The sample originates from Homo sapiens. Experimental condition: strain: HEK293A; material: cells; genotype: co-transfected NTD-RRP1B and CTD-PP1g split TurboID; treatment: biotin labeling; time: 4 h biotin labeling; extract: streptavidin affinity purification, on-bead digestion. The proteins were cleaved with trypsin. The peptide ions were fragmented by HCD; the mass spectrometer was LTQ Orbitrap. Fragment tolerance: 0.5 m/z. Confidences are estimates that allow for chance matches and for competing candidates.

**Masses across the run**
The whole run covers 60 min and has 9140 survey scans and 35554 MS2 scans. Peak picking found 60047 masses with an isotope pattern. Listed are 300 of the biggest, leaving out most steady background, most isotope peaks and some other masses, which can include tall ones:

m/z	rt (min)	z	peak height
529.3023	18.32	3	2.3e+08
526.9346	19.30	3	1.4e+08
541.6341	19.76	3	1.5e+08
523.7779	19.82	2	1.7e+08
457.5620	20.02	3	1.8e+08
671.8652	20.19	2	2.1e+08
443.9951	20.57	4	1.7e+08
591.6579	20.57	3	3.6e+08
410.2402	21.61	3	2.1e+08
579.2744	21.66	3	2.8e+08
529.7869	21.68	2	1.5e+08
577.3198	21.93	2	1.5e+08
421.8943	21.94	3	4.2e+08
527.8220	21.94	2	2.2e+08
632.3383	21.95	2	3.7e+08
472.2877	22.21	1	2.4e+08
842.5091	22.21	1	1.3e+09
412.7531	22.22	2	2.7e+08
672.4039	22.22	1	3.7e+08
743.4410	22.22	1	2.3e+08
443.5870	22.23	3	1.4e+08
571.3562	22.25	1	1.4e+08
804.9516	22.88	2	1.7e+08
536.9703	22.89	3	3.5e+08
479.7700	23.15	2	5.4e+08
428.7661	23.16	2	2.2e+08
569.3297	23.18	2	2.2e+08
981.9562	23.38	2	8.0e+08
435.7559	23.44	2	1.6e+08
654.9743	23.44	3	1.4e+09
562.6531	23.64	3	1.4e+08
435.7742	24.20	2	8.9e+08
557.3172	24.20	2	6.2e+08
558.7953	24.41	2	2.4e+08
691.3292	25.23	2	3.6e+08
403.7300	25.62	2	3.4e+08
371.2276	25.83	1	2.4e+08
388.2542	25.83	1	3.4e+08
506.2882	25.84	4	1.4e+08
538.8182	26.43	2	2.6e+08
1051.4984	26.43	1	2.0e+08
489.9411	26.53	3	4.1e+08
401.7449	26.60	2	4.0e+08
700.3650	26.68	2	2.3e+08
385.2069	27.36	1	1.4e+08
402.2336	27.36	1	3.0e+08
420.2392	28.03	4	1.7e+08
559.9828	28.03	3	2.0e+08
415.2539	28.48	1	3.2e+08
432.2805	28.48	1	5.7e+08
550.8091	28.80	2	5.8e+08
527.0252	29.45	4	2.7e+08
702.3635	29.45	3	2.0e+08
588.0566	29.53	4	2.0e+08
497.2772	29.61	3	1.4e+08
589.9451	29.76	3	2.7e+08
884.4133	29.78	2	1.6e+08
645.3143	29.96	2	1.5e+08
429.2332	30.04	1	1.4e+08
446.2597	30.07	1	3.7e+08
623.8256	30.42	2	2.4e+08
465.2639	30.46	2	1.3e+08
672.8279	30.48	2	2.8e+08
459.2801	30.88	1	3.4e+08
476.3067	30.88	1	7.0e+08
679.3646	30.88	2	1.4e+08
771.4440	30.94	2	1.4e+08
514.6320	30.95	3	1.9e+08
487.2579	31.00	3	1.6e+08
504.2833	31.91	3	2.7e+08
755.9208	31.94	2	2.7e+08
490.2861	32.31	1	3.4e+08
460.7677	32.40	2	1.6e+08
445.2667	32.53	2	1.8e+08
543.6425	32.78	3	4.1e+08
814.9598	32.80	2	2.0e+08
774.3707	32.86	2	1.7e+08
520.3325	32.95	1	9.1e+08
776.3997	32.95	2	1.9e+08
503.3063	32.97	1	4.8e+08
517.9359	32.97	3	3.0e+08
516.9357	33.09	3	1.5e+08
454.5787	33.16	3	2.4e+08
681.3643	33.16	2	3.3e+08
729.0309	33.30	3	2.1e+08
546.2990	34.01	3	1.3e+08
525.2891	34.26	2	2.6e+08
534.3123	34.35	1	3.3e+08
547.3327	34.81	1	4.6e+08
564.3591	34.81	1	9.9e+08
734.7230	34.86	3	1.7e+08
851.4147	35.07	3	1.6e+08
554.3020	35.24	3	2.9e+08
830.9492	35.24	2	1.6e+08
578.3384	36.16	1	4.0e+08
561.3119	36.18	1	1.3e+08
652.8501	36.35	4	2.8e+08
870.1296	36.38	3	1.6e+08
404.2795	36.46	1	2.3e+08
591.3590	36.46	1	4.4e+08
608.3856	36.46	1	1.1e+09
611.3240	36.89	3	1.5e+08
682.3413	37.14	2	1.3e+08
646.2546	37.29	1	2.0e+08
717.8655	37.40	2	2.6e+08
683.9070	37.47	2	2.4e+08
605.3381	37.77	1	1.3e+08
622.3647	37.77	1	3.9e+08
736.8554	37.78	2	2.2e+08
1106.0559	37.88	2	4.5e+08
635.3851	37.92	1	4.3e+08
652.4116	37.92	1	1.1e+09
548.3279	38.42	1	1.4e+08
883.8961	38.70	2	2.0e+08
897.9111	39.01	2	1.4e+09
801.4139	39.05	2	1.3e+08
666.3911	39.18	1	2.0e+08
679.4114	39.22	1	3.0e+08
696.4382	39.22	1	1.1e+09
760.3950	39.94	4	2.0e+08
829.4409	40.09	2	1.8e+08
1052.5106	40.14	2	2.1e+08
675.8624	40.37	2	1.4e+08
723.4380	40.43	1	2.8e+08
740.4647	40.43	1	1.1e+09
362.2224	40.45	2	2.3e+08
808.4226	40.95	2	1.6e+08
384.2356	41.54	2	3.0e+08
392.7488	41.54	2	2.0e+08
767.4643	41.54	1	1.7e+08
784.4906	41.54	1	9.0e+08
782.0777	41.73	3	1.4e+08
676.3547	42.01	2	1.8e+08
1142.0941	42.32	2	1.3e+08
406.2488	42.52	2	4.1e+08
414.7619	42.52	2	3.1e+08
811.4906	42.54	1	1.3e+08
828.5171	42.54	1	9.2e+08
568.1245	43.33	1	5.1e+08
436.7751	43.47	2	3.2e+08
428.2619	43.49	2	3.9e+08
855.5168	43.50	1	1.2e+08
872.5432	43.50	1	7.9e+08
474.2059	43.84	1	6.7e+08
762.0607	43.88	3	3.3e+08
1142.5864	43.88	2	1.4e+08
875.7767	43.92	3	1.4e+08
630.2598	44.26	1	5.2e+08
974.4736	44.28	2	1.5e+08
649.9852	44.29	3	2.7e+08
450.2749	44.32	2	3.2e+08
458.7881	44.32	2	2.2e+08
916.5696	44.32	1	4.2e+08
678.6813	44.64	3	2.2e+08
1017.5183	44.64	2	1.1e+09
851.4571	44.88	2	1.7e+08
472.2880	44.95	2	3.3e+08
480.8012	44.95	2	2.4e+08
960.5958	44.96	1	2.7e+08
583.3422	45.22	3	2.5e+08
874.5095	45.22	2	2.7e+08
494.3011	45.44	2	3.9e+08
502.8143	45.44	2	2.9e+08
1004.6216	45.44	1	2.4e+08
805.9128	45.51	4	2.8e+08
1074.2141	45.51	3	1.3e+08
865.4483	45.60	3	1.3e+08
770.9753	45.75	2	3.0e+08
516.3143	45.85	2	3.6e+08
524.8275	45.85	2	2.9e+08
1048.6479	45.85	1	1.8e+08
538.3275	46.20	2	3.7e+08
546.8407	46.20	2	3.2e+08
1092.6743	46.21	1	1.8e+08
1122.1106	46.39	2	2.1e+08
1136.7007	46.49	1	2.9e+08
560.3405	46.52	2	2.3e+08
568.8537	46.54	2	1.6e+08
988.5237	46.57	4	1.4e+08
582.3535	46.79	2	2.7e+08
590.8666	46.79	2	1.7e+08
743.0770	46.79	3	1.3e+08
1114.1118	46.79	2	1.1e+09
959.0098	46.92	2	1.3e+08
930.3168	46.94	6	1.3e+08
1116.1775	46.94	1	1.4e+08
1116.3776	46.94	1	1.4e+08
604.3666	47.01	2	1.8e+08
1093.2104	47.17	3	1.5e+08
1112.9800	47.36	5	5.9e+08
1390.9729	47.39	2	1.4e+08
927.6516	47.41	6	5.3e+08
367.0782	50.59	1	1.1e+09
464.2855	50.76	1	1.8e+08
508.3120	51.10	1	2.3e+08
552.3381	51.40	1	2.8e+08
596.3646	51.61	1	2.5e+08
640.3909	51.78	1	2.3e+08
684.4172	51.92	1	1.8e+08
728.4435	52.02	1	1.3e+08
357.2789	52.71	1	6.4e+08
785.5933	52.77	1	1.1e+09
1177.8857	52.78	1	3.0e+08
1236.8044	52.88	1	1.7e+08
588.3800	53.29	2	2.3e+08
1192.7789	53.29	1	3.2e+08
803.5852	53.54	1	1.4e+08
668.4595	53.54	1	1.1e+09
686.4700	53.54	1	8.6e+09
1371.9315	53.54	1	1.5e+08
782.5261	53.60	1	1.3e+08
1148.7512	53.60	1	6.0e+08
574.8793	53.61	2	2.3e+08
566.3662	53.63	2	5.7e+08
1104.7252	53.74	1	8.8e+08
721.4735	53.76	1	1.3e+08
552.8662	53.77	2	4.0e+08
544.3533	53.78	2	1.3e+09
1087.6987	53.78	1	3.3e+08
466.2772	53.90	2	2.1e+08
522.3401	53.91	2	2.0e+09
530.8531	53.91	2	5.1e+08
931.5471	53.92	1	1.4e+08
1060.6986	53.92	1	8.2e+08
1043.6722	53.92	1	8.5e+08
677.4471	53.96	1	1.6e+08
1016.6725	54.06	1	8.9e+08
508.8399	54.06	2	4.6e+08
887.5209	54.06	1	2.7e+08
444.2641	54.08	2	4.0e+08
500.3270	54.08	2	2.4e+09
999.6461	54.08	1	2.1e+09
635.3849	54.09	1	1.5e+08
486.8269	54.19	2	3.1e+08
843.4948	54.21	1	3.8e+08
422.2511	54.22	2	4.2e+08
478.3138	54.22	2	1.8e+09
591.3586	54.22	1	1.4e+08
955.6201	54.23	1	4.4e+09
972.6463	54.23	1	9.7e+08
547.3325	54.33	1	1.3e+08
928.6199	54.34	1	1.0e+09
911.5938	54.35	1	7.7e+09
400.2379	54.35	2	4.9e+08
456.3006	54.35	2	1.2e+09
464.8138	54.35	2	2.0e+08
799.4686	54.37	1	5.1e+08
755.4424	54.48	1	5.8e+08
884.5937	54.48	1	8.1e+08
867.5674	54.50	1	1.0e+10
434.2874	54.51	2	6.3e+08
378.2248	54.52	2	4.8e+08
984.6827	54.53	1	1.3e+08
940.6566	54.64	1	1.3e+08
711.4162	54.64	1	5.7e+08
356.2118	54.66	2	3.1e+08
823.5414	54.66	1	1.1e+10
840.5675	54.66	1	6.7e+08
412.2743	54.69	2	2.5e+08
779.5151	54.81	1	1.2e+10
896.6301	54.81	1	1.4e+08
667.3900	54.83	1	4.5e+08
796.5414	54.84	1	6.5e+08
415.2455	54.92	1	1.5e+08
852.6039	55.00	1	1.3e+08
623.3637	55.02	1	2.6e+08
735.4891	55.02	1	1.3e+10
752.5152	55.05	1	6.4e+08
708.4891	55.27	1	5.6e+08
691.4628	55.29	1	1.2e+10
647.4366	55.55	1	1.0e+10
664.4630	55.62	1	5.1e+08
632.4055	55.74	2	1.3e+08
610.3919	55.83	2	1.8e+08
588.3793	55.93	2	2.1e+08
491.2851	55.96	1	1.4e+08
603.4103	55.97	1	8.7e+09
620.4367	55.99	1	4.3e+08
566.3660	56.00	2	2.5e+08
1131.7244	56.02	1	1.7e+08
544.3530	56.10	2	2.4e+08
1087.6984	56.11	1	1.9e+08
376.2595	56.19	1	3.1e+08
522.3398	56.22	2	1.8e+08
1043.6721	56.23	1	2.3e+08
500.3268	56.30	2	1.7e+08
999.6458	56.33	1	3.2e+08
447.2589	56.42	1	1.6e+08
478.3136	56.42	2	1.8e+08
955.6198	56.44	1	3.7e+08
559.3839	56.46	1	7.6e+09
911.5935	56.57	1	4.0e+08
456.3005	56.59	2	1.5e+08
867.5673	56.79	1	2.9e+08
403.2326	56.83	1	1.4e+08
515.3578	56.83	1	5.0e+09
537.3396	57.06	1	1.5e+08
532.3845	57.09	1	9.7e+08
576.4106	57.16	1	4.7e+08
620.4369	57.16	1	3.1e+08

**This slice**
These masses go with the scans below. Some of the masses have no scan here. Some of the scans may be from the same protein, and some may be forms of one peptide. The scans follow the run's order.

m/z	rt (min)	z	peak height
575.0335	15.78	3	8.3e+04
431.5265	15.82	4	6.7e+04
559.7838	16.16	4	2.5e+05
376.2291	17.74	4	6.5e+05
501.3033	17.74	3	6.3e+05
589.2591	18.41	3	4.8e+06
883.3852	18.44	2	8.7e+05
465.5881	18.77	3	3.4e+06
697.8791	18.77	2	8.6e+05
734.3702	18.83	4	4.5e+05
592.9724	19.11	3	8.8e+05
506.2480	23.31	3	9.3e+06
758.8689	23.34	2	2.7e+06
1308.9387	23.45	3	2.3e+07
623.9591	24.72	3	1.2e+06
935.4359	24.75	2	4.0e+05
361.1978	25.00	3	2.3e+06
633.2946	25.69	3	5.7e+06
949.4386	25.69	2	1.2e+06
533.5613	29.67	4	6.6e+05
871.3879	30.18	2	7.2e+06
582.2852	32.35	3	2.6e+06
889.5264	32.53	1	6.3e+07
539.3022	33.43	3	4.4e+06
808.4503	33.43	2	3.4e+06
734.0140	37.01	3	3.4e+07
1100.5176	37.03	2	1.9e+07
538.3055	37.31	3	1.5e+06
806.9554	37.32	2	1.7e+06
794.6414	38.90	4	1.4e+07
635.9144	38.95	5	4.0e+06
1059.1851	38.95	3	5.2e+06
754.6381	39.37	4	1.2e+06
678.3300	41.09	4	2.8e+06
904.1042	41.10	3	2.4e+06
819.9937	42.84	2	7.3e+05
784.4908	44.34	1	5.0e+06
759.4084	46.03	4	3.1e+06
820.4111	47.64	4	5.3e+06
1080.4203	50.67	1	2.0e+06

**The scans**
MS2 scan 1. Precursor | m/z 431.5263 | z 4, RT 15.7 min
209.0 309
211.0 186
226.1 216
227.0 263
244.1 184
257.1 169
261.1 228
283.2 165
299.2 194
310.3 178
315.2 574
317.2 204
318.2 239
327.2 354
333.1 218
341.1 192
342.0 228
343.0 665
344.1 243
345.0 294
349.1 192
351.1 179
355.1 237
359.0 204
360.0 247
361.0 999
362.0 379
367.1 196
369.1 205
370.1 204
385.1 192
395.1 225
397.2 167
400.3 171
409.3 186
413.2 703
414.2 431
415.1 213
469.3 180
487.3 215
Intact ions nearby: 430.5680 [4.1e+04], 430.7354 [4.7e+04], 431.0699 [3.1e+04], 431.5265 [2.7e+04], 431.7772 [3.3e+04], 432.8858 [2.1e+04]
Peaks accounted for: a3 = 299.2, y3 = 315.2, b3 = 327.2, b12+++ = 413.2, y5 = 487.3
Proposed peptide: KVVVSPTKKVAVATPAK, fairly confident
From: Nucleolin (NCL, P19338)

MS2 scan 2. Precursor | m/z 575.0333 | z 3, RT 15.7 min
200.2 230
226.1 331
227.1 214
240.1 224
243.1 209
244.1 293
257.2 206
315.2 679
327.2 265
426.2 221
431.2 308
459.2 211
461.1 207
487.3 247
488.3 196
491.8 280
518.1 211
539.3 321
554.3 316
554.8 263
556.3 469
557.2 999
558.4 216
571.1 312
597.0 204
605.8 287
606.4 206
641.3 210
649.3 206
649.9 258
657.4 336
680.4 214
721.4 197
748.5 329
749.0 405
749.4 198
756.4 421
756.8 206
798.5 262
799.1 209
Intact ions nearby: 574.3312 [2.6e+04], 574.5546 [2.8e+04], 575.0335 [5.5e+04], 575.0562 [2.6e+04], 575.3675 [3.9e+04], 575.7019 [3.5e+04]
The same neutral mass as scan 1, in a different charge state and at about the same time. Recurring here: that scan's b3, y3 and y5.
Peaks accounted for: y5++ = 244.1, b5++ = 257.2, y3 = 315.2, b3 = 327.2, b4 = 426.2, y5 = 487.3, y11++ = 557.2, y12-H2O++ = 597.0, y12++ = 605.8, y13++ = 649.9, y7 = 657.4, y15++ = 748.5, y8 = 756.4, y16++ = 798.5
Proposed peptide: KVVVSPTKKVAVATPAK, confident
From: Nucleolin (NCL, P19338)

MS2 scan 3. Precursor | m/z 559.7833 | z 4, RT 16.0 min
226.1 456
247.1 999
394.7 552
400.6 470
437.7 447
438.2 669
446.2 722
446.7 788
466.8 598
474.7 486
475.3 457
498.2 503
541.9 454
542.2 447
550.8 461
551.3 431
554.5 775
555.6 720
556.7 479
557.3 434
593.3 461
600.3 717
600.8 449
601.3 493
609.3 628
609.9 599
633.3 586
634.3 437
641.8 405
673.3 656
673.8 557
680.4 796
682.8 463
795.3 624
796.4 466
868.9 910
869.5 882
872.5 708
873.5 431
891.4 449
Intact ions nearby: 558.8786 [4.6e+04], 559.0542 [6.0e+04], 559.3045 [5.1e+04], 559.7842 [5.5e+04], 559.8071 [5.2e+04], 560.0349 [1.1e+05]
Peaks accounted for: y4 = 446.2, b8++ = 466.8, y5 = 593.3, b11++ = 609.3, b13++ = 673.3, y6 = 680.4, y8 = 891.4
Proposed peptide: M[Oxidation]KNIGRDTPTSAGPNSFNKGK, fairly confident
From: PEST proteolytic signal-containing nuclear protein (PCNP, Q8WW12)

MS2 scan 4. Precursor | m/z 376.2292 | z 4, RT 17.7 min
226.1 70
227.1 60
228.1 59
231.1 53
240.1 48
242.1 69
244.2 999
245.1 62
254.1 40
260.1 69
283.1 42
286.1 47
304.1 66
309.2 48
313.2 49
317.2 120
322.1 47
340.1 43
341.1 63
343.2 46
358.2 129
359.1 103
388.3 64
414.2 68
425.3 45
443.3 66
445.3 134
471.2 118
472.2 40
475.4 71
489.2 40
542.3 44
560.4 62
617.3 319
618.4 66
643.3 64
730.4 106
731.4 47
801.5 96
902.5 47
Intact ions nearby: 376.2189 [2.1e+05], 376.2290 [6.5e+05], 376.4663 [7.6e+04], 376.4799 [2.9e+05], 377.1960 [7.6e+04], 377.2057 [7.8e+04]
Peaks accounted for: y7+++ = 244.2, y2 = 260.1, y6++ = 309.2, a3 = 313.2, y3 = 317.2, b3 = 341.1, b4-NH3 = 425.3, y4 = 445.3, y5-H2O = 542.3, y5 = 560.4, y6 = 617.3, y6 M+1 = 618.4, y7 = 730.4, y7 M+1 = 731.4, y8 = 801.5, y9 = 902.5
Proposed peptide: IVKTSATALGDKGLK, confident
From: Elongin-A (ELOA, Q14241)

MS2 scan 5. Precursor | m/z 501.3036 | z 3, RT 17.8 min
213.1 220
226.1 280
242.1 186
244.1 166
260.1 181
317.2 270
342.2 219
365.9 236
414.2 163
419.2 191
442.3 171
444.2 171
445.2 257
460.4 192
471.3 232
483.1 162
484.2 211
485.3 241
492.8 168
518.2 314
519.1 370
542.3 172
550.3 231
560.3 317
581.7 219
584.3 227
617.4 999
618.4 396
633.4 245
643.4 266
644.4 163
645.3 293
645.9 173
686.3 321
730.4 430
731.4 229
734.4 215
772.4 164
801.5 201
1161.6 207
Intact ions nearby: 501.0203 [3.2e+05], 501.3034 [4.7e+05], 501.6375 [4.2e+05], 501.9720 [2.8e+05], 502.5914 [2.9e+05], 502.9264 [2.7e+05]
The same neutral mass as scan 4, in a different charge state and at about the same time. Shared peaks include scan 4's y2, y3, y4, y5, y6, y7, y7+++ and y8.
Peaks accounted for: b2 = 213.1, y2-H2O = 242.1, y7+++ = 244.1, y2 = 260.1, y3 = 317.2, b7-H2O++ = 342.2, y7++ = 365.9, b4 = 442.3, y4 = 445.2, y5-H2O = 542.3, y5 = 560.3, y12++ = 581.7, b12-H2O++ = 584.3, y6 = 617.4, y6 M+1 = 618.4, y13++ = 645.3, y14-H2O++ or y14-NH3++ = 686.3, y7 = 730.4, y7 M+1 = 731.4, b8 = 772.4, y8 = 801.5, y12 = 1161.6
Proposed peptide: IVKTSATALGDKGLK, confident
From: Elongin-A (ELOA, Q14241)

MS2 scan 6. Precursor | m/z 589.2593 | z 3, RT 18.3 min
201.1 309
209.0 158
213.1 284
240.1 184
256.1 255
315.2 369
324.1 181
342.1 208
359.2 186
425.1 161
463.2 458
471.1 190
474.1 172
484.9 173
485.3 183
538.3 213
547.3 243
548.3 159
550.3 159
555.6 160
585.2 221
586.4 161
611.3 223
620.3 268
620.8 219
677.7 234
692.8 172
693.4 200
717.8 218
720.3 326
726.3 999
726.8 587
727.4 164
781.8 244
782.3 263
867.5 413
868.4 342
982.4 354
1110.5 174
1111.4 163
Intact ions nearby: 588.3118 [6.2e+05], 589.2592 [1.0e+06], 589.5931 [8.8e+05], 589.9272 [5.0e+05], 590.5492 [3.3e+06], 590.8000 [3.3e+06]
Peaks accounted for: b3 = 315.2, y3-NH3 = 359.2, y4 = 463.2, y12+++ = 484.9, y9++ = 555.6, y10-H2O++ = 611.3, y10++ = 620.3, y11++ = 677.7, y6 = 720.3, y12++ = 726.3, y7 = 867.5, y8 = 982.4, y9 = 1110.5
Proposed peptide: NAEPDEQDFEKSNSR, confident
From: Elongin-A (ELOA, Q14241)

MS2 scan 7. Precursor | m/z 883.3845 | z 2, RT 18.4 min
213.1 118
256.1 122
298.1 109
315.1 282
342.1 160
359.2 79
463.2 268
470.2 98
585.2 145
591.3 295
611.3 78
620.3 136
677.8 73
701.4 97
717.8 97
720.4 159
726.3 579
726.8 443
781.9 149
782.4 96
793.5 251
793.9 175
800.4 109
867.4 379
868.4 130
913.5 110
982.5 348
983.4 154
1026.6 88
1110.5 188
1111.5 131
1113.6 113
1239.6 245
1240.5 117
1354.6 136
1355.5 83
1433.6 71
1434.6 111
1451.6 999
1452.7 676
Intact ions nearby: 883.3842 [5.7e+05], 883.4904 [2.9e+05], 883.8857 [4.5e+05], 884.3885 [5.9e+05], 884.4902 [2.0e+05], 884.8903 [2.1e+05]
The same neutral mass as scan 6, at another charge and at about the same time. Shared peaks include scan 6's y4, y6, y7, y8, y9, y10++, y11++ and y12++.
Peaks accounted for: b3-NH3 = 298.1, b3 = 315.1, y3-NH3 = 359.2, y4 = 463.2, y5 = 591.3, y10-H2O++ = 611.3, y10++ = 620.3, y11++ = 677.8, y6 = 720.4, y12++ = 726.3, y13-H2O++ = 781.9, y7 = 867.4, y7 M+1 = 868.4, y8 = 982.5, y8 M+1 = 983.4, y9 = 1110.5, y9 M+1 = 1111.5, y10 = 1239.6, y10 M+1 = 1240.5, y11 = 1354.6, y11 M+1 = 1355.5, y12-H2O = 1433.6, y12-NH3 = 1434.6, y12 = 1451.6, y12 M+1 = 1452.7
Proposed peptide: NAEPDEQDFEKSNSR, confident
From: Elongin-A (ELOA, Q14241)

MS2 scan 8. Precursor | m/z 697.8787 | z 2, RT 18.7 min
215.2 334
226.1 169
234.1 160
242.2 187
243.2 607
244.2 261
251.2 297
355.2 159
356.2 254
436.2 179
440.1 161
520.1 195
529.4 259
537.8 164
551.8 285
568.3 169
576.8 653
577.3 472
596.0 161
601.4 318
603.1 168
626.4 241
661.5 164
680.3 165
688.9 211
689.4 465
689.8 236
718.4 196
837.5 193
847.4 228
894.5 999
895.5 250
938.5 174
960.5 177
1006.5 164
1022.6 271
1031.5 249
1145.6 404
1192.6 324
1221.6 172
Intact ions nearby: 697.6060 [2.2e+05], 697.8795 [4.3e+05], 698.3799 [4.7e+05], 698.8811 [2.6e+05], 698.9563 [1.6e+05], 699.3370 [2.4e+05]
Peaks accounted for: a2 = 215.2, b2 = 243.2, b3 = 356.2, y11++ = 576.8, y6 = 601.4, parent-H2O++ = 689.4, y8-NH3 = 837.5, y9-NH3 = 894.5, y9-NH3 M+1 = 895.5, b9 = 938.5, y10-NH3 = 1022.6
Proposed peptide: LELQGPRGSPNAR, fairly confident
From: Nucleolin (NCL, P19338)

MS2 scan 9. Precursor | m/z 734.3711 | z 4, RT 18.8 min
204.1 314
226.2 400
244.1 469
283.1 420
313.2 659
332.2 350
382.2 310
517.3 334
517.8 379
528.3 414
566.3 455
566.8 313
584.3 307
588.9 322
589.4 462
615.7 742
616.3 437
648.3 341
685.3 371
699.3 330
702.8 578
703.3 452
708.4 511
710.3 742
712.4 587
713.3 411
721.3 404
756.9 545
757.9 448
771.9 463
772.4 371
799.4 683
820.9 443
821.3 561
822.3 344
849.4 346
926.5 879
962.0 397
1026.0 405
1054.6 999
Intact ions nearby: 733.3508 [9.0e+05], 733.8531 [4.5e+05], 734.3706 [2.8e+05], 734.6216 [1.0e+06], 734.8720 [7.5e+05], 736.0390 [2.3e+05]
Peaks accounted for: y2 = 204.1, b2-H2O = 226.2, b2 = 244.1, b3-H3PO4 = 313.2, y3 = 332.2, y15+++ or b10-H3PO4++ = 517.8, y5 = 528.3, b10++ = 566.3, parent-H3PO4++++ = 710.3, y7 = 712.4, b14++ = 756.9, b15-H3PO4++ = 771.9, y8 = 799.4, b15++ = 820.9
Proposed peptide: RSS[Phospho]PSARPPDVPGQQPQAAKSPSPVQGK, leaning or RS[Phospho]SPSARPPDVPGQQPQAAKSPSPVQGK, doubtful or RSSPS[Phospho]ARPPDVPGQQPQAAKSPSPVQGK, doubtful
The site of the modification is ambiguous.
From: E3 ubiquitin-protein ligase ZFP91 (ZFP91, Q96JP5)

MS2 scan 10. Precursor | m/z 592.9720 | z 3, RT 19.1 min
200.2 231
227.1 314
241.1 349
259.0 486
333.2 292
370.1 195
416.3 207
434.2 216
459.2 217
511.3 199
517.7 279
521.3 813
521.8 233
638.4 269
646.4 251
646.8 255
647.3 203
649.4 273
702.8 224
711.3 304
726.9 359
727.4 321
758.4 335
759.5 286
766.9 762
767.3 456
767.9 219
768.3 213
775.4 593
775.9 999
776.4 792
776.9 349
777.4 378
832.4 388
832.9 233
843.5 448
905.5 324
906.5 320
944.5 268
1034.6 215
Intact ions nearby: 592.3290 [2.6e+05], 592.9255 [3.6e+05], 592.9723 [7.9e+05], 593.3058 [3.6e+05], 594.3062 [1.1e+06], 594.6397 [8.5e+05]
Peaks accounted for: b2 = 227.1, y2 = 333.2, y3-H2O = 416.3, y3 = 434.2, y8++ or y12+++ = 517.7, y4 = 521.3, y10++ = 646.8, y5 = 649.4, y11++ = 711.3, y12++ = 775.9, y6 = 777.4, y13++ = 832.4, y7 = 905.5, y8 = 1034.6
Proposed peptide: LIEEEEEKQKSTWK, confident
From: Nucleolar protein 10 (NOL10, Q9BSC4)

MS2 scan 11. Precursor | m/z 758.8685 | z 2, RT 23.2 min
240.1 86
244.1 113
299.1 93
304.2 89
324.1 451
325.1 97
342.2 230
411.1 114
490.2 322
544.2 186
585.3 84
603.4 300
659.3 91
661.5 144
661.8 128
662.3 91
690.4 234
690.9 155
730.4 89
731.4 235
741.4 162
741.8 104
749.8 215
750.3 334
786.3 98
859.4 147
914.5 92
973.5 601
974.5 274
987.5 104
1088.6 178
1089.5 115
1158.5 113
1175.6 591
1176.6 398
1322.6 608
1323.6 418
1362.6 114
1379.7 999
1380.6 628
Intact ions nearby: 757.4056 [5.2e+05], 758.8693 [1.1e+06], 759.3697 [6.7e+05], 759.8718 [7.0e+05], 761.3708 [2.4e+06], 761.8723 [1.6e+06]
Peaks accounted for: y2 = 304.2, b3-H2O = 324.1, b3 = 342.2, b4-H2O = 411.1, y3 = 490.2, b5 = 544.2, y4-H2O = 585.3, y4 = 603.4, y10++ = 661.8, y11++ = 690.4, y5 = 731.4, parent-H2O++ = 750.3, b7 = 786.3, y6 = 859.4, b8 = 914.5, y7 = 973.5, y7 M+1 = 974.5, y8 = 1088.6, y8 M+1 = 1089.5, y9-NH3 = 1158.5, y9 = 1175.6, y9 M+1 = 1176.6, y10 = 1322.6, y10 M+1 = 1323.6, y11-NH3 = 1362.6, y11 = 1379.7, y11 M+1 = 1380.6
Proposed peptide: HGFSDNQKLWER, confident
From: PEST proteolytic signal-containing nuclear protein (PCNP, Q8WW12)

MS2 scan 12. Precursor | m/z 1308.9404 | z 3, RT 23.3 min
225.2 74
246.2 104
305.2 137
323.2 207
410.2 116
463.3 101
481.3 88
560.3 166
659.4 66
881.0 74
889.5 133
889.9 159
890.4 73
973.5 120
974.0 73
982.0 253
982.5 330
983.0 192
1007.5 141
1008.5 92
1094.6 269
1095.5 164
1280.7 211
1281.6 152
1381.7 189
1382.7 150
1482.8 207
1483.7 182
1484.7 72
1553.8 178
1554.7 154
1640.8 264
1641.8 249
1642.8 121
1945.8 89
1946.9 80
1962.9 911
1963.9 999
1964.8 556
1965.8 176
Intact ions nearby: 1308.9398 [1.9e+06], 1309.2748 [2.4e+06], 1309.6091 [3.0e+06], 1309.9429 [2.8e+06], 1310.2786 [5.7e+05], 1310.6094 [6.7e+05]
Peaks accounted for: nothing assigned
Proposed peptide: none found

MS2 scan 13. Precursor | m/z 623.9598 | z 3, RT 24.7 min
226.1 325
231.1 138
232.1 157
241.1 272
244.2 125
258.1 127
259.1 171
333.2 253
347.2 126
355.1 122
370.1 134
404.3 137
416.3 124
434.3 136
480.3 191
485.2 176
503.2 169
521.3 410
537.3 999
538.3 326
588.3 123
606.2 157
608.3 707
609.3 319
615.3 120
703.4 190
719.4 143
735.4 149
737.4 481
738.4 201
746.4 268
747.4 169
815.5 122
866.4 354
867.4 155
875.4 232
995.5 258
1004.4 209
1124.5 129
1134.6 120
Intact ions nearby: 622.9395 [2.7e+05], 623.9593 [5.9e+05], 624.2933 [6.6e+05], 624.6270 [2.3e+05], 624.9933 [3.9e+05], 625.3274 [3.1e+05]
Peaks accounted for: y2 = 232.1, y3 = 333.2, b3 = 347.2, b4-H2O = 416.3, b4 = 434.3, y4 = 480.3, b5-H2O or b9++ = 503.2, b5 = 521.3, y5 = 537.3, y5 M+1 = 538.3, y6 = 608.3, y6 M+1 = 609.3, y7 = 737.4, y7 M+1 = 738.4, b7 = 746.4, b7 M+1 = 747.4, y8 = 866.4, y8 M+1 = 867.4, b8 = 875.4, y9 = 995.5, b9 = 1004.4, y10 = 1124.5
Proposed peptide: KAFSSPQEEEEAGFTGR, confident
From: Elongin-A (ELOA, Q14241)

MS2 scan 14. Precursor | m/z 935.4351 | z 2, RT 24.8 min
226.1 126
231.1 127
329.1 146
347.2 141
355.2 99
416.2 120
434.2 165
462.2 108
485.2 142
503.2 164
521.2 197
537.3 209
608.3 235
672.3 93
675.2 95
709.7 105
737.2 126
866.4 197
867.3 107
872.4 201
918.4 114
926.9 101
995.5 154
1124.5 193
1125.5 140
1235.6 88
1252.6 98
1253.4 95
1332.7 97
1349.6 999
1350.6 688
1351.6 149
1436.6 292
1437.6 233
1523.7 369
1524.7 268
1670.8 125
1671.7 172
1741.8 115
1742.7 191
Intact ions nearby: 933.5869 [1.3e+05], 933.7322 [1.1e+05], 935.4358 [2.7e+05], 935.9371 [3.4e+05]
Same neutral mass as scan 13, at another charge and at about the same time. Shared peaks include that scan's b3, b4, b5, y5, y6, y8, y9 and y10.
Peaks accounted for: b3-H2O = 329.1, b3 = 347.2, b4-H2O = 416.2, b4 = 434.2, y4-H2O = 462.2, b5-H2O = 503.2, b5 = 521.2, y5 = 537.3, y6 = 608.3, y12++ = 675.2, y8 = 866.4, y8 M+1 = 867.3, y9 = 995.5, y10 = 1124.5, y10 M+1 = 1125.5, y11-NH3 = 1235.6, y11 = 1252.6, y11 M+1 = 1253.4, y12 = 1349.6, y12 M+1 = 1350.6, y13 = 1436.6, y13 M+1 = 1437.6, y14 = 1523.7, y14 M+1 = 1524.7, y15 = 1670.8, y16 = 1741.8
Proposed peptide: KAFSSPQEEEEAGFTGR, confident
From: Elongin-A (ELOA, Q14241)

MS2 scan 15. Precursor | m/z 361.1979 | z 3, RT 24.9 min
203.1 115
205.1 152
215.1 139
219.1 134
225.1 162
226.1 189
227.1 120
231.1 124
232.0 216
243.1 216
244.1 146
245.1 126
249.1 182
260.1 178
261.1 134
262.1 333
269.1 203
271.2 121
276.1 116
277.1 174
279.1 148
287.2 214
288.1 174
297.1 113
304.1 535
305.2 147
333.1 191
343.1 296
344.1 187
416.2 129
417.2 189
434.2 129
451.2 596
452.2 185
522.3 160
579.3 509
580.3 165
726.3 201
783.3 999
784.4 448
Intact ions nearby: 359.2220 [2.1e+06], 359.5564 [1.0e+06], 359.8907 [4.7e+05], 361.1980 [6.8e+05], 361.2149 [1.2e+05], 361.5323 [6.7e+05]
Peaks accounted for: y3++ = 226.1, y4++ = 262.1, a3 = 271.2, y2-NH3 = 287.2, y2 = 304.1, y3-NH3 = 434.2, y3 = 451.2, y3 M+1 = 452.2, y4 = 522.3, y5 = 579.3, y5 M+1 = 580.3, y6 = 726.3, y7 = 783.3, y7 M+1 = 784.4
Proposed peptide: LGKGFGAFER, confident
From: Protein AATF (AATF, Q9NY61)

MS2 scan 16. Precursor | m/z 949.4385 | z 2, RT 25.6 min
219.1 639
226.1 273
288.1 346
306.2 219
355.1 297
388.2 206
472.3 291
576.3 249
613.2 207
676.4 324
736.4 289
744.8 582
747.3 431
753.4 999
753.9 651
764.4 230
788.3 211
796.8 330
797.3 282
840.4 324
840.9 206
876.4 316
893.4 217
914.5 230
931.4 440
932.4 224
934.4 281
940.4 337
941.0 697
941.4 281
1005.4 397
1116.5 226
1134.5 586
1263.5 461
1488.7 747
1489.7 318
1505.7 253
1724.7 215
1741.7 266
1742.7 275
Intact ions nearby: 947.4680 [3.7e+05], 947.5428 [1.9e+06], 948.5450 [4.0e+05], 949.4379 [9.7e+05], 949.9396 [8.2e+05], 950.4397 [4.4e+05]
Peaks accounted for: b2 = 219.1, b3-H2O = 288.1, b3 = 306.2, y3 = 388.2, y4-NH3 or b5-H2O = 472.3, y10++ = 576.3, y6-NH3 = 676.4, b7 = 747.3, y13++ = 753.4, y7 = 764.4, y14-H2O++ or y14-NH3++ = 788.3, y14++ = 796.8, y15++ = 840.4, b8 = 876.4, y8 = 893.4, parent-H2O++ = 940.4, b9 = 1005.4, b10-H2O = 1116.5, b10 = 1134.5, y11-NH3 = 1263.5, y13-NH3 = 1488.7, y13-NH3 M+1 = 1489.7, y13 = 1505.7
Proposed peptide: AFSSPQEEEEAGFTGRR, confident
From: Elongin-A (ELOA, Q14241)

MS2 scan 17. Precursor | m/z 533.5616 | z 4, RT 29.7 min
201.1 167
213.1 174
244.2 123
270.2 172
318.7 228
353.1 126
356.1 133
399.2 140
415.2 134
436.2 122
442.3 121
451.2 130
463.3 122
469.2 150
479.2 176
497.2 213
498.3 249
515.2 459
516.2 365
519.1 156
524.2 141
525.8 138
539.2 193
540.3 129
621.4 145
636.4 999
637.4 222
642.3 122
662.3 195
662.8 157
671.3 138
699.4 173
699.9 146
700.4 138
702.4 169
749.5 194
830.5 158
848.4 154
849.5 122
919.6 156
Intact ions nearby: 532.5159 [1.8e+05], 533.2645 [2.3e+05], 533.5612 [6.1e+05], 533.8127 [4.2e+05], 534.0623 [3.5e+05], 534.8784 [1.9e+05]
Peaks accounted for: b2 = 213.1, y2-H2O or y4++ = 270.2, y5++ = 318.7, b8++ = 436.2, y14-H2O+++ = 515.2, y4 = 539.2, y5 = 636.4, y5 M+1 = 637.4, b12++ = 642.3, b6 = 699.4, y6 = 749.5, y7-H2O = 830.5, y7 = 848.4, y8 = 919.6
Proposed peptide: VLEKTKDGLEVAVLPHNIR, fairly confident
From: Protein RRP5 homolog (PDCD11, Q14690)

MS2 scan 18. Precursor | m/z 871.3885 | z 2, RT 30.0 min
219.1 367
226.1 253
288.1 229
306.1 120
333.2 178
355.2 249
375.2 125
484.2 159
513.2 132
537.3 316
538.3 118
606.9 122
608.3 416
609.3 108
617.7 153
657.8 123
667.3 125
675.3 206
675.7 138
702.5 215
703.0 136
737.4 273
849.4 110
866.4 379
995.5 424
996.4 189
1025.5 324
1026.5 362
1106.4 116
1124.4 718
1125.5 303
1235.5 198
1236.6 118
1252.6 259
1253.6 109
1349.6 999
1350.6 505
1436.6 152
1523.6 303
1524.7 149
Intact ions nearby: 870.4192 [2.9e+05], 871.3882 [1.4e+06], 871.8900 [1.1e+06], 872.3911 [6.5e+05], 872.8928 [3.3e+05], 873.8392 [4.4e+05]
Against scan 14, this peptide measures about 128.09 Da lighter. The peaks in common include scan 14's y8, y9, y10, y11, y12, y12++, y13 and y14. Shifted by that mass: scan 14's b3 to 219.1 (b2 here), b4 to 306.1 (b3 here).
Peaks accounted for: b2 = 219.1, b3-H2O = 288.1, b3 = 306.1, y3 = 333.2, b4-H2O = 375.2, y5 = 537.3, y5 M+1 = 538.3, y6 = 608.3, y6 M+1 = 609.3, y12++ = 675.3, y7 = 737.4, y8-NH3 = 849.4, y8 = 866.4, y9 = 995.5, y9 M+1 = 996.4, y10-H2O or a10 = 1106.4, y10 = 1124.4, y10 M+1 = 1125.5, y11-NH3 = 1235.5, y11-NH3 M+1 = 1236.6, y11 = 1252.6, y11 M+1 = 1253.6, y12 = 1349.6, y12 M+1 = 1350.6, y13 = 1436.6, y14 = 1523.6, y14 M+1 = 1524.7
Proposed peptide: AFSSPQEEEEAGFTGR, confident
From: Elongin-A (ELOA, Q14241)

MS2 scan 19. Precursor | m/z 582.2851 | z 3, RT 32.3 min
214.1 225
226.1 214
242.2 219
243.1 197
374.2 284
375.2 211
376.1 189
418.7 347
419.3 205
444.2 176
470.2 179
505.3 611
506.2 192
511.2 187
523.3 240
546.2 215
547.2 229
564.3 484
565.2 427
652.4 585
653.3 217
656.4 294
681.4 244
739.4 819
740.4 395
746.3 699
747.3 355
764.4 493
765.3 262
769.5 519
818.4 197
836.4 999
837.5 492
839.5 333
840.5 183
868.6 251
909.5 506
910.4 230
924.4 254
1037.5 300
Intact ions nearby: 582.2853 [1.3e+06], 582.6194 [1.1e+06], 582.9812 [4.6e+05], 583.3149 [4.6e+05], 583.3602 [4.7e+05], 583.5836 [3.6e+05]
Peaks accounted for: a2 = 214.1, b2 = 242.2, y3 = 374.2, y7++ = 418.7, y4 = 505.3, y4 M+1 = 506.2, b9++ = 547.2, y5 = 652.4, y5 M+1 = 653.3, y6 = 739.4, y6 M+1 = 740.4, b6 = 746.3, b6 M+1 = 747.3, y7-H2O = 818.4, y7 = 836.4, y7 M+1 = 837.5, b7 = 909.5, b7 M+1 = 910.4
Proposed peptide: KLEMEDYPSFMAKR, confident
From: Protein AATF (AATF, Q9NY61)

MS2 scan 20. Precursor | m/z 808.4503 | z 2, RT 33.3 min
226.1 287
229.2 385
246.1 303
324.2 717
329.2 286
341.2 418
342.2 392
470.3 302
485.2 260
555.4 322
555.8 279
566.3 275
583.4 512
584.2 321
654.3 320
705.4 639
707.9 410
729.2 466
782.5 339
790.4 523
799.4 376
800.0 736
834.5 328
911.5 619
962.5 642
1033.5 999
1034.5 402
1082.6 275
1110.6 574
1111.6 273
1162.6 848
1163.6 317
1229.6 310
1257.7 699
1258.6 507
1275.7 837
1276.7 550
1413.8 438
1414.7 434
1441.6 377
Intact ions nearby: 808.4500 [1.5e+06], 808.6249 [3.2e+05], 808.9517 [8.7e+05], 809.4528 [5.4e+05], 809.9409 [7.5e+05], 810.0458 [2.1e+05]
Peaks accounted for: y2 = 246.1, b3-NH3 = 324.2, b3 = 341.2, a5 = 555.4, b10++ = 555.8, b5-NH3 = 566.3, b5 = 583.4, b6 = 654.3, y6 = 705.4, b7 = 782.5, parent-H2O++ = 799.4, y7 = 834.5, b8 = 911.5, y8 = 962.5, y9 = 1033.5, y9 M+1 = 1034.5, a10 = 1082.6, b10 = 1110.6, b10 M+1 = 1111.6, y10 = 1162.6, y10 M+1 = 1163.6, b11 = 1257.7, b11 M+1 = 1258.6, y11 = 1275.7, y11 M+1 = 1276.7, b13 = 1441.6
Proposed peptide: LARLEAQEQAFLAR, confident
From: G patch domain-containing protein 4 (GPATCH4, Q5T3I0)

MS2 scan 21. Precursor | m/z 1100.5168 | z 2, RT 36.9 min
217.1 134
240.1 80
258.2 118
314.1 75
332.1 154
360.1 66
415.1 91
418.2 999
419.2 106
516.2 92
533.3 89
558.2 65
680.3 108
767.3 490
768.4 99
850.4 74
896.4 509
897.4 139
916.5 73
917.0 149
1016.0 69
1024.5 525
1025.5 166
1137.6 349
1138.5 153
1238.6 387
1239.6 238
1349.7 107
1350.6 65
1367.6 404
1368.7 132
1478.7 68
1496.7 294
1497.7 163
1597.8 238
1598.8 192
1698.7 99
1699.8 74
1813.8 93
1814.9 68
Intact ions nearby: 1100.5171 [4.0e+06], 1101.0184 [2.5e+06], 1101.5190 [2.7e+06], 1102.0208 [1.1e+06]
Peaks accounted for: b3-H2O = 240.1, b3 = 258.2, y4 = 418.2, y4 M+1 = 419.2, y5-NH3 = 516.2, y5 = 533.3, y6 = 680.3, y7 = 767.3, y7 M+1 = 768.4, y8 = 896.4, y8 M+1 = 897.4, y18++ = 1016.0, y9 = 1024.5, y9 M+1 = 1025.5, y10 = 1137.6, y10 M+1 = 1138.5, y11 = 1238.6, y11 M+1 = 1239.6, y12-H2O = 1349.7, y12 = 1367.6, y12 M+1 = 1368.7, y13-H2O = 1478.7, y13 = 1496.7, y13 M+1 = 1497.7, y14 = 1597.8, y14 M+1 = 1598.8, y15 = 1698.7, y15 M+1 = 1699.8, y16 = 1813.8, y16 M+1 = 1814.9
Proposed peptide: GLSEDTTEETLKESFDGSVR, confident
From: Nucleolin (NCL, P19338)

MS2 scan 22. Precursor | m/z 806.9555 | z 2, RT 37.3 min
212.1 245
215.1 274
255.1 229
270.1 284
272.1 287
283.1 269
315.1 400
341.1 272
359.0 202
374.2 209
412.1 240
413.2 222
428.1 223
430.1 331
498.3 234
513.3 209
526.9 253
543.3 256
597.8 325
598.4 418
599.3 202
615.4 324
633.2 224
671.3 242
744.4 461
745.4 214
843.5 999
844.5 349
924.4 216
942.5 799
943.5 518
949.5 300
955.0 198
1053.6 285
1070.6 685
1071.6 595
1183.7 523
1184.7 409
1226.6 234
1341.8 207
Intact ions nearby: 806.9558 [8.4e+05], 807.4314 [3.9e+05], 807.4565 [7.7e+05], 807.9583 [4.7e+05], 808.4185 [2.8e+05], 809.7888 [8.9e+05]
Peaks accounted for: b3-NH3 = 255.1, b3 = 272.1, b4-H2O = 341.1, b4 = 359.0, y3 = 374.2, b5-H2O = 412.1, b5 = 430.1, y9-H2O++ = 526.9, b6 = 543.3, y5-NH3 = 598.4, y5-NH3 M+1 = 599.3, y5 = 615.4, b7 = 671.3, y6 = 744.4, y6 M+1 = 745.4, y7 = 843.5, y7 M+1 = 844.5, y8 = 942.5, y8 M+1 = 943.5, y9-NH3 = 1053.6, y9 = 1070.6, y10 = 1183.7, y10 M+1 = 1184.7, y12 = 1341.8
Proposed peptide: AAESALQVVEKLQAR, confident
From: Elongin-A (ELOA, Q14241)

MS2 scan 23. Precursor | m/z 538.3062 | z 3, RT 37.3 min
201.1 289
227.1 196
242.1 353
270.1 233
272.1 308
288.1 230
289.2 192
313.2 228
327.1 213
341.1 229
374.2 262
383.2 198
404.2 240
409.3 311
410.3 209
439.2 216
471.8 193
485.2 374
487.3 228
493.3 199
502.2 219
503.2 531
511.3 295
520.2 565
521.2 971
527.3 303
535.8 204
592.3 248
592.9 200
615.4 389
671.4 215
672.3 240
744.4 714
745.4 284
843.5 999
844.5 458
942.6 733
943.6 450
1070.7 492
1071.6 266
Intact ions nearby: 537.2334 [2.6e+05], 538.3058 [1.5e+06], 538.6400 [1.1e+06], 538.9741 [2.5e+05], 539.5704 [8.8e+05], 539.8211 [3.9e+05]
Same neutral mass as scan 22, at another charge and at about the same time. Shared peaks include scan 22's b3, y3, y5, y6, y7, y8 and y9.
Peaks accounted for: b3 = 272.1, b7-H2O++ = 327.1, b4-H2O = 341.1, y3 = 374.2, y8++ = 471.8, y4 = 487.3, y9++ = 535.8, y10++ = 592.3, y5 = 615.4, b7 or y12++ = 671.4, y6 = 744.4, y6 M+1 = 745.4, y7 = 843.5, y7 M+1 = 844.5, y8 = 942.6, y8 M+1 = 943.6, y9 = 1070.7, y9 M+1 = 1071.6
Proposed peptide: AAESALQVVEKLQAR, confident
From: Elongin-A (ELOA, Q14241)

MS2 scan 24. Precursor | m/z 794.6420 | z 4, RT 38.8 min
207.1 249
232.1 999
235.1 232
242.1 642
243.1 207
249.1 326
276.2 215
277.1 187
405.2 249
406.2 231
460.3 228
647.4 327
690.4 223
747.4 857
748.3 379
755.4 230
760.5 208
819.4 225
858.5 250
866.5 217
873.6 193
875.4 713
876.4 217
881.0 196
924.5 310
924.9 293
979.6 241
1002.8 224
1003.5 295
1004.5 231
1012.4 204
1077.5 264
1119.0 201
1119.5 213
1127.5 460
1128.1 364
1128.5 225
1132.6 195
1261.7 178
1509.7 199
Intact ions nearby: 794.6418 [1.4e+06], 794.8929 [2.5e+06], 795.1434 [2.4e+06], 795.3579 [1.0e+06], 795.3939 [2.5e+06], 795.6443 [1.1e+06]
Peaks accounted for: y2 = 232.1, b3 = 242.1, b4 = 405.2, y4 = 460.3, b6 = 647.4, y6 = 690.4, y7 = 747.4, y7 M+1 = 748.3, y13++ = 755.4, y14++ = 819.4, y8-NH3 = 858.5, y8 = 875.4, y8 M+1 = 876.4, y24+++ = 924.5, y26+++ = 1002.8, y9 = 1003.5, y9 M+1 = 1004.5, y18++ = 1012.4, y20-NH3++ or y20-H2O++ = 1119.0, y20++ = 1127.5, y10 = 1132.6, y11 = 1261.7, y13 = 1509.7
Proposed peptide: GIAYIEFKTEADAEKTFEEKQGTEIDGR, confident
From: Nucleolin (NCL, P19338)

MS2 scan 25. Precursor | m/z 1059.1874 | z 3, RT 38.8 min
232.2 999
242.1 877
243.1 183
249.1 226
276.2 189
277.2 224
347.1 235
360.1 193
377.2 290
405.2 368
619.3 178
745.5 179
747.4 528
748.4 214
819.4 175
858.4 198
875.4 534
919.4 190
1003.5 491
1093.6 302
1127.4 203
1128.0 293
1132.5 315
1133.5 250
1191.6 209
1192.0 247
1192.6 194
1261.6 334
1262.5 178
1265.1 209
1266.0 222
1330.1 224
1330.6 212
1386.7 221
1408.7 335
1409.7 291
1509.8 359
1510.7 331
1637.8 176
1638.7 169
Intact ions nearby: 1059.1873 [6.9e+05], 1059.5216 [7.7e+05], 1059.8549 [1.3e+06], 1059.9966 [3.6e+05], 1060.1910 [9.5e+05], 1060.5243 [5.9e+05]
Same neutral mass as scan 24, at another charge and at about the same time. Recurring here: scan 24's y7, y8, y9, y10, y11, y13, y14++ and y20++.
Peaks accounted for: y2 = 232.2, b3 = 242.1, y3 = 347.1, a4 = 377.2, b4 = 405.2, a6 = 619.3, y7 = 747.4, y7 M+1 = 748.4, y14++ = 819.4, y8-NH3 = 858.4, y8 = 875.4, y16++ = 919.4, y9 = 1003.5, y20++ = 1128.0, y10 = 1132.5, y10 M+1 = 1133.5, y21++ = 1192.0, y11 = 1261.6, y11 M+1 = 1262.5, y22++ = 1265.1, y12 = 1408.7, y13 = 1509.8, y13 M+1 = 1510.7, y14 = 1637.8, y14 M+1 = 1638.7
Proposed peptide: GIAYIEFKTEADAEKTFEEKQGTEIDGR, confident
From: Nucleolin (NCL, P19338)

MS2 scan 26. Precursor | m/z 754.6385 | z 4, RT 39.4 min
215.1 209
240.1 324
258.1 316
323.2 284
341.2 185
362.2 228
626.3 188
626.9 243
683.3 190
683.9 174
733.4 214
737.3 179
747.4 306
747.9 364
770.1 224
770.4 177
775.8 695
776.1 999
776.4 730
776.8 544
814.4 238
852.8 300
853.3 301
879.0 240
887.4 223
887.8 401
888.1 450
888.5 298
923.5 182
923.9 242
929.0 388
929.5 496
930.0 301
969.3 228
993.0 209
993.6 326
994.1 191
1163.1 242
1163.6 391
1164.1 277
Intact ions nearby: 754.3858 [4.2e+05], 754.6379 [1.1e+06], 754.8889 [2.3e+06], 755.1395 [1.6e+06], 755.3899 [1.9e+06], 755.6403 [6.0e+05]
Peaks accounted for: b2 = 215.1, y6++ = 323.2, b3 = 362.2, y11++ = 626.3, y13++ = 733.4, b14++ = 776.1, y23+++ = 852.8
Proposed peptide: TLFVKGLSEDTTEETLKESFDGSVRAR, fairly confident
From: Nucleolin (NCL, P19338)

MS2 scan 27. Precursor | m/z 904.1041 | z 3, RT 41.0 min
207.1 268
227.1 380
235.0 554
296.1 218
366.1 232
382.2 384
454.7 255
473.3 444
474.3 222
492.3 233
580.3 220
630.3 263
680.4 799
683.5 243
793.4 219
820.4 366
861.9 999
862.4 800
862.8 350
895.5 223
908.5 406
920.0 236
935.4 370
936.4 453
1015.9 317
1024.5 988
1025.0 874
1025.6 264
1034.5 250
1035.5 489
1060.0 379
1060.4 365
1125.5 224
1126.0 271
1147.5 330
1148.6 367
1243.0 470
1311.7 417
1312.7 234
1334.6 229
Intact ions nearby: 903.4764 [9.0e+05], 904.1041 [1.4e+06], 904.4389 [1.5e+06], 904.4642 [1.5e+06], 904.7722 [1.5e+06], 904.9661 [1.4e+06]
Peaks accounted for: b2 = 227.1, b3-H2O = 296.1, y7++ = 454.7, y4 = 580.3, y17+++ or y11-H2O++ = 683.5, y13++ = 793.4, y14++ = 861.9, y7 = 908.5, b18++ = 1015.9, y17++ = 1024.5, y18++ = 1060.0, y19++ = 1126.0, y21++ = 1243.0
Proposed peptide: LLSFMAPIDHTTMNDDARTELYR, fairly confident
From: Protein AATF (AATF, Q9NY61)

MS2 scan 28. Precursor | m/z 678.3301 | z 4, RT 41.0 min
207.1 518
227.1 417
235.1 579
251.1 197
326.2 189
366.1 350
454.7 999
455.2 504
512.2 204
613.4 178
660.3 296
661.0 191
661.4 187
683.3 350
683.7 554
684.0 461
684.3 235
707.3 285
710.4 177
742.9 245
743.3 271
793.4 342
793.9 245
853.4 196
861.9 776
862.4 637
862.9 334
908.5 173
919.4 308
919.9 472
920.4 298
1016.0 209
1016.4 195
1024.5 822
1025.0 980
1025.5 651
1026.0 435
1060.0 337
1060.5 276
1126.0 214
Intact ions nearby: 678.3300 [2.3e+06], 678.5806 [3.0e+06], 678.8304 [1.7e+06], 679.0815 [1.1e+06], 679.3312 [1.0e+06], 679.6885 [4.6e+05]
The same neutral mass as scan 27, at another charge and at about the same time. Recurring here: scan 27's b2, y7, y7++, y13++, y14++, y17++ and y18++.
Peaks accounted for: b2 = 227.1, y7++ = 454.7, y8++ = 512.2, y15+++ = 613.4, y17+++ or y11-H2O++ = 683.3, y18+++ = 707.3, y12++ = 742.9, y13++ = 793.4, y14++ = 861.9, y7 = 908.5, y15++ = 919.9, y17++ = 1025.0, y18++ = 1060.0
Proposed peptide: LLSFMAPIDHTTMNDDARTELYR, fairly confident
From: Protein AATF (AATF, Q9NY61)

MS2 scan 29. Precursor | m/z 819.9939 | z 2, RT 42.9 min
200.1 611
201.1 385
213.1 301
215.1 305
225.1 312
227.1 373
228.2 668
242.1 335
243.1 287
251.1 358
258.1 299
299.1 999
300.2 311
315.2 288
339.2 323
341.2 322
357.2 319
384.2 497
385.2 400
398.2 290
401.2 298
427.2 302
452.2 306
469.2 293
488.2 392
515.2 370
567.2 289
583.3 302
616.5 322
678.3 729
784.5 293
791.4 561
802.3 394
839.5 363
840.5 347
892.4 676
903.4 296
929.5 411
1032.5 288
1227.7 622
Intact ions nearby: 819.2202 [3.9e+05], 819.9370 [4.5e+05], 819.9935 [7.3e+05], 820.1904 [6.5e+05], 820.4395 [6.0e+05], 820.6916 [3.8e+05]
Peaks accounted for: y2-H2O = 258.1, b3 = 299.1, a4 = 384.2, b5-NH3 = 452.2, b5 = 469.2, y4 = 488.2, y5 = 616.5, y14++ = 784.5, b8-H2O = 791.4, y8 = 929.5, y11 = 1227.7
Proposed peptide: AINIGQLVDVKVLEK, confident
From: Protein RRP5 homolog (PDCD11, Q14690)

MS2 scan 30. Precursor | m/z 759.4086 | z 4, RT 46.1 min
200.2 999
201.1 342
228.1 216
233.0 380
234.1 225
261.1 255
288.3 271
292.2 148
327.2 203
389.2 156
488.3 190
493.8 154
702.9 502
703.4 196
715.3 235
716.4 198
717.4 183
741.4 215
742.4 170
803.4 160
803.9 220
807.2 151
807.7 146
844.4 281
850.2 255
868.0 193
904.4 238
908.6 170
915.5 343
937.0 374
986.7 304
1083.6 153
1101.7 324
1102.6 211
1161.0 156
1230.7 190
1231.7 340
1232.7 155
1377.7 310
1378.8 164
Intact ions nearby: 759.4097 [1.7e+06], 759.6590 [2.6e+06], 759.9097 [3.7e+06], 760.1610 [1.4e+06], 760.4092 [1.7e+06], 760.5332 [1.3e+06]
Peaks accounted for: a2 = 200.2, b2 = 228.1, y2 = 234.1, b4 = 488.3, y9++ = 493.8, b6 or y6 = 715.3, y14++ = 803.4, y21+++ = 807.2, y7 = 844.4, y23+++ = 904.4, y8 = 915.5, y9 = 986.7, y10-H2O = 1083.6, y10 = 1101.7, y10 M+1 = 1102.6, y20++ or b20++ = 1161.0, y11 = 1230.7, y12 = 1377.7, y12 M+1 = 1378.8
Proposed peptide: NLPYKVTQDELKEVFEDAAEIRLVSK, confident
From: Nucleolin (NCL, P19338)

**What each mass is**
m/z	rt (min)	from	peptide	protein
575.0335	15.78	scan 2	KVVVSPTKKVAVATPAK	NCL
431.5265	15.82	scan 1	KVVVSPTKKVAVATPAK	NCL
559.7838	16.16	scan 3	M[Oxidation]KNIGRDTPTSAGPNSFNKGK	PCNP
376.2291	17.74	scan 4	IVKTSATALGDKGLK	ELOA
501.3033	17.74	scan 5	IVKTSATALGDKGLK	ELOA
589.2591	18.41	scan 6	NAEPDEQDFEKSNSR	ELOA
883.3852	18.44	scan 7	NAEPDEQDFEKSNSR	ELOA
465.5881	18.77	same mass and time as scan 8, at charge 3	LELQGPRGSPNAR	NCL
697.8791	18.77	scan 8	LELQGPRGSPNAR	NCL
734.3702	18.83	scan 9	RSS[Phospho]PSARPPDVPGQQPQAAKSPSPVQGK (site uncertain)	ZFP91
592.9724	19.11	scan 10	LIEEEEEKQKSTWK	NOL10
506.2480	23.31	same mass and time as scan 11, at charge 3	HGFSDNQKLWER	PCNP
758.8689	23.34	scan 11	HGFSDNQKLWER	PCNP
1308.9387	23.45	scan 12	not assigned	-
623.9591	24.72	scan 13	KAFSSPQEEEEAGFTGR	ELOA
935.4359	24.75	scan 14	KAFSSPQEEEEAGFTGR	ELOA
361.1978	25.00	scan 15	LGKGFGAFER	AATF
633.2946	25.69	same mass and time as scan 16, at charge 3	AFSSPQEEEEAGFTGRR	ELOA
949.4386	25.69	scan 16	AFSSPQEEEEAGFTGRR	ELOA
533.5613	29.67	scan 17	VLEKTKDGLEVAVLPHNIR	PDCD11
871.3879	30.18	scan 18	AFSSPQEEEEAGFTGR	ELOA
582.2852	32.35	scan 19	KLEMEDYPSFMAKR	AATF
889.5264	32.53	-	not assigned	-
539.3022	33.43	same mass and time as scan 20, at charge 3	LARLEAQEQAFLAR	GPATCH4
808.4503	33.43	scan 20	LARLEAQEQAFLAR	GPATCH4
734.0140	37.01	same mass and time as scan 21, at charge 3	GLSEDTTEETLKESFDGSVR	NCL
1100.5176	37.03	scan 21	GLSEDTTEETLKESFDGSVR	NCL
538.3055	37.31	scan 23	AAESALQVVEKLQAR	ELOA
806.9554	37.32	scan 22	AAESALQVVEKLQAR	ELOA
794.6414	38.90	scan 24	GIAYIEFKTEADAEKTFEEKQGTEIDGR	NCL
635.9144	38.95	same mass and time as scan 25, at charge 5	GIAYIEFKTEADAEKTFEEKQGTEIDGR	NCL
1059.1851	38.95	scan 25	GIAYIEFKTEADAEKTFEEKQGTEIDGR	NCL
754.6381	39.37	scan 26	TLFVKGLSEDTTEETLKESFDGSVRAR	NCL
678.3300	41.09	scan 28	LLSFMAPIDHTTMNDDARTELYR	AATF
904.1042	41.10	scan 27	LLSFMAPIDHTTMNDDARTELYR	AATF
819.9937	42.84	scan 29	AINIGQLVDVKVLEK	PDCD11
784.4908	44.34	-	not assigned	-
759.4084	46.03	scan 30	NLPYKVTQDELKEVFEDAAEIRLVSK	NCL
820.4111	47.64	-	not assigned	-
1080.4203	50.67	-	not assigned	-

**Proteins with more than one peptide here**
- Scans 1, 2, 8, 21, 24, 25, 26 and 30: 6 peptides of Nucleolin (NCL, P19338). These scans cover residues 63-79, 399-424, 430-457, 555-567 and 573-599 of its 710 residues.
- Scans 3 and 11: 2 peptides of PEST proteolytic signal-containing nuclear protein (PCNP, Q8WW12). These scans cover residues 132-164 of its 178 residues.
- Scans 4, 5, 6, 7, 13, 14, 16, 18, 22 and 23: 6 peptides of Elongin-A (ELOA, Q14241). These scans cover residues 2-16, 81-95, 423-437 and 512-529 of its 772 residues.
- Scans 15, 19, 27 and 28: 3 peptides of Protein AATF (AATF, Q9NY61). These scans cover residues 342-355, 381-390 and 523-545 of its 560 residues.
- Scans 17 and 29: 2 peptides of Protein RRP5 homolog (PDCD11, Q14690). These scans cover residues 632-661 of its 1871 residues.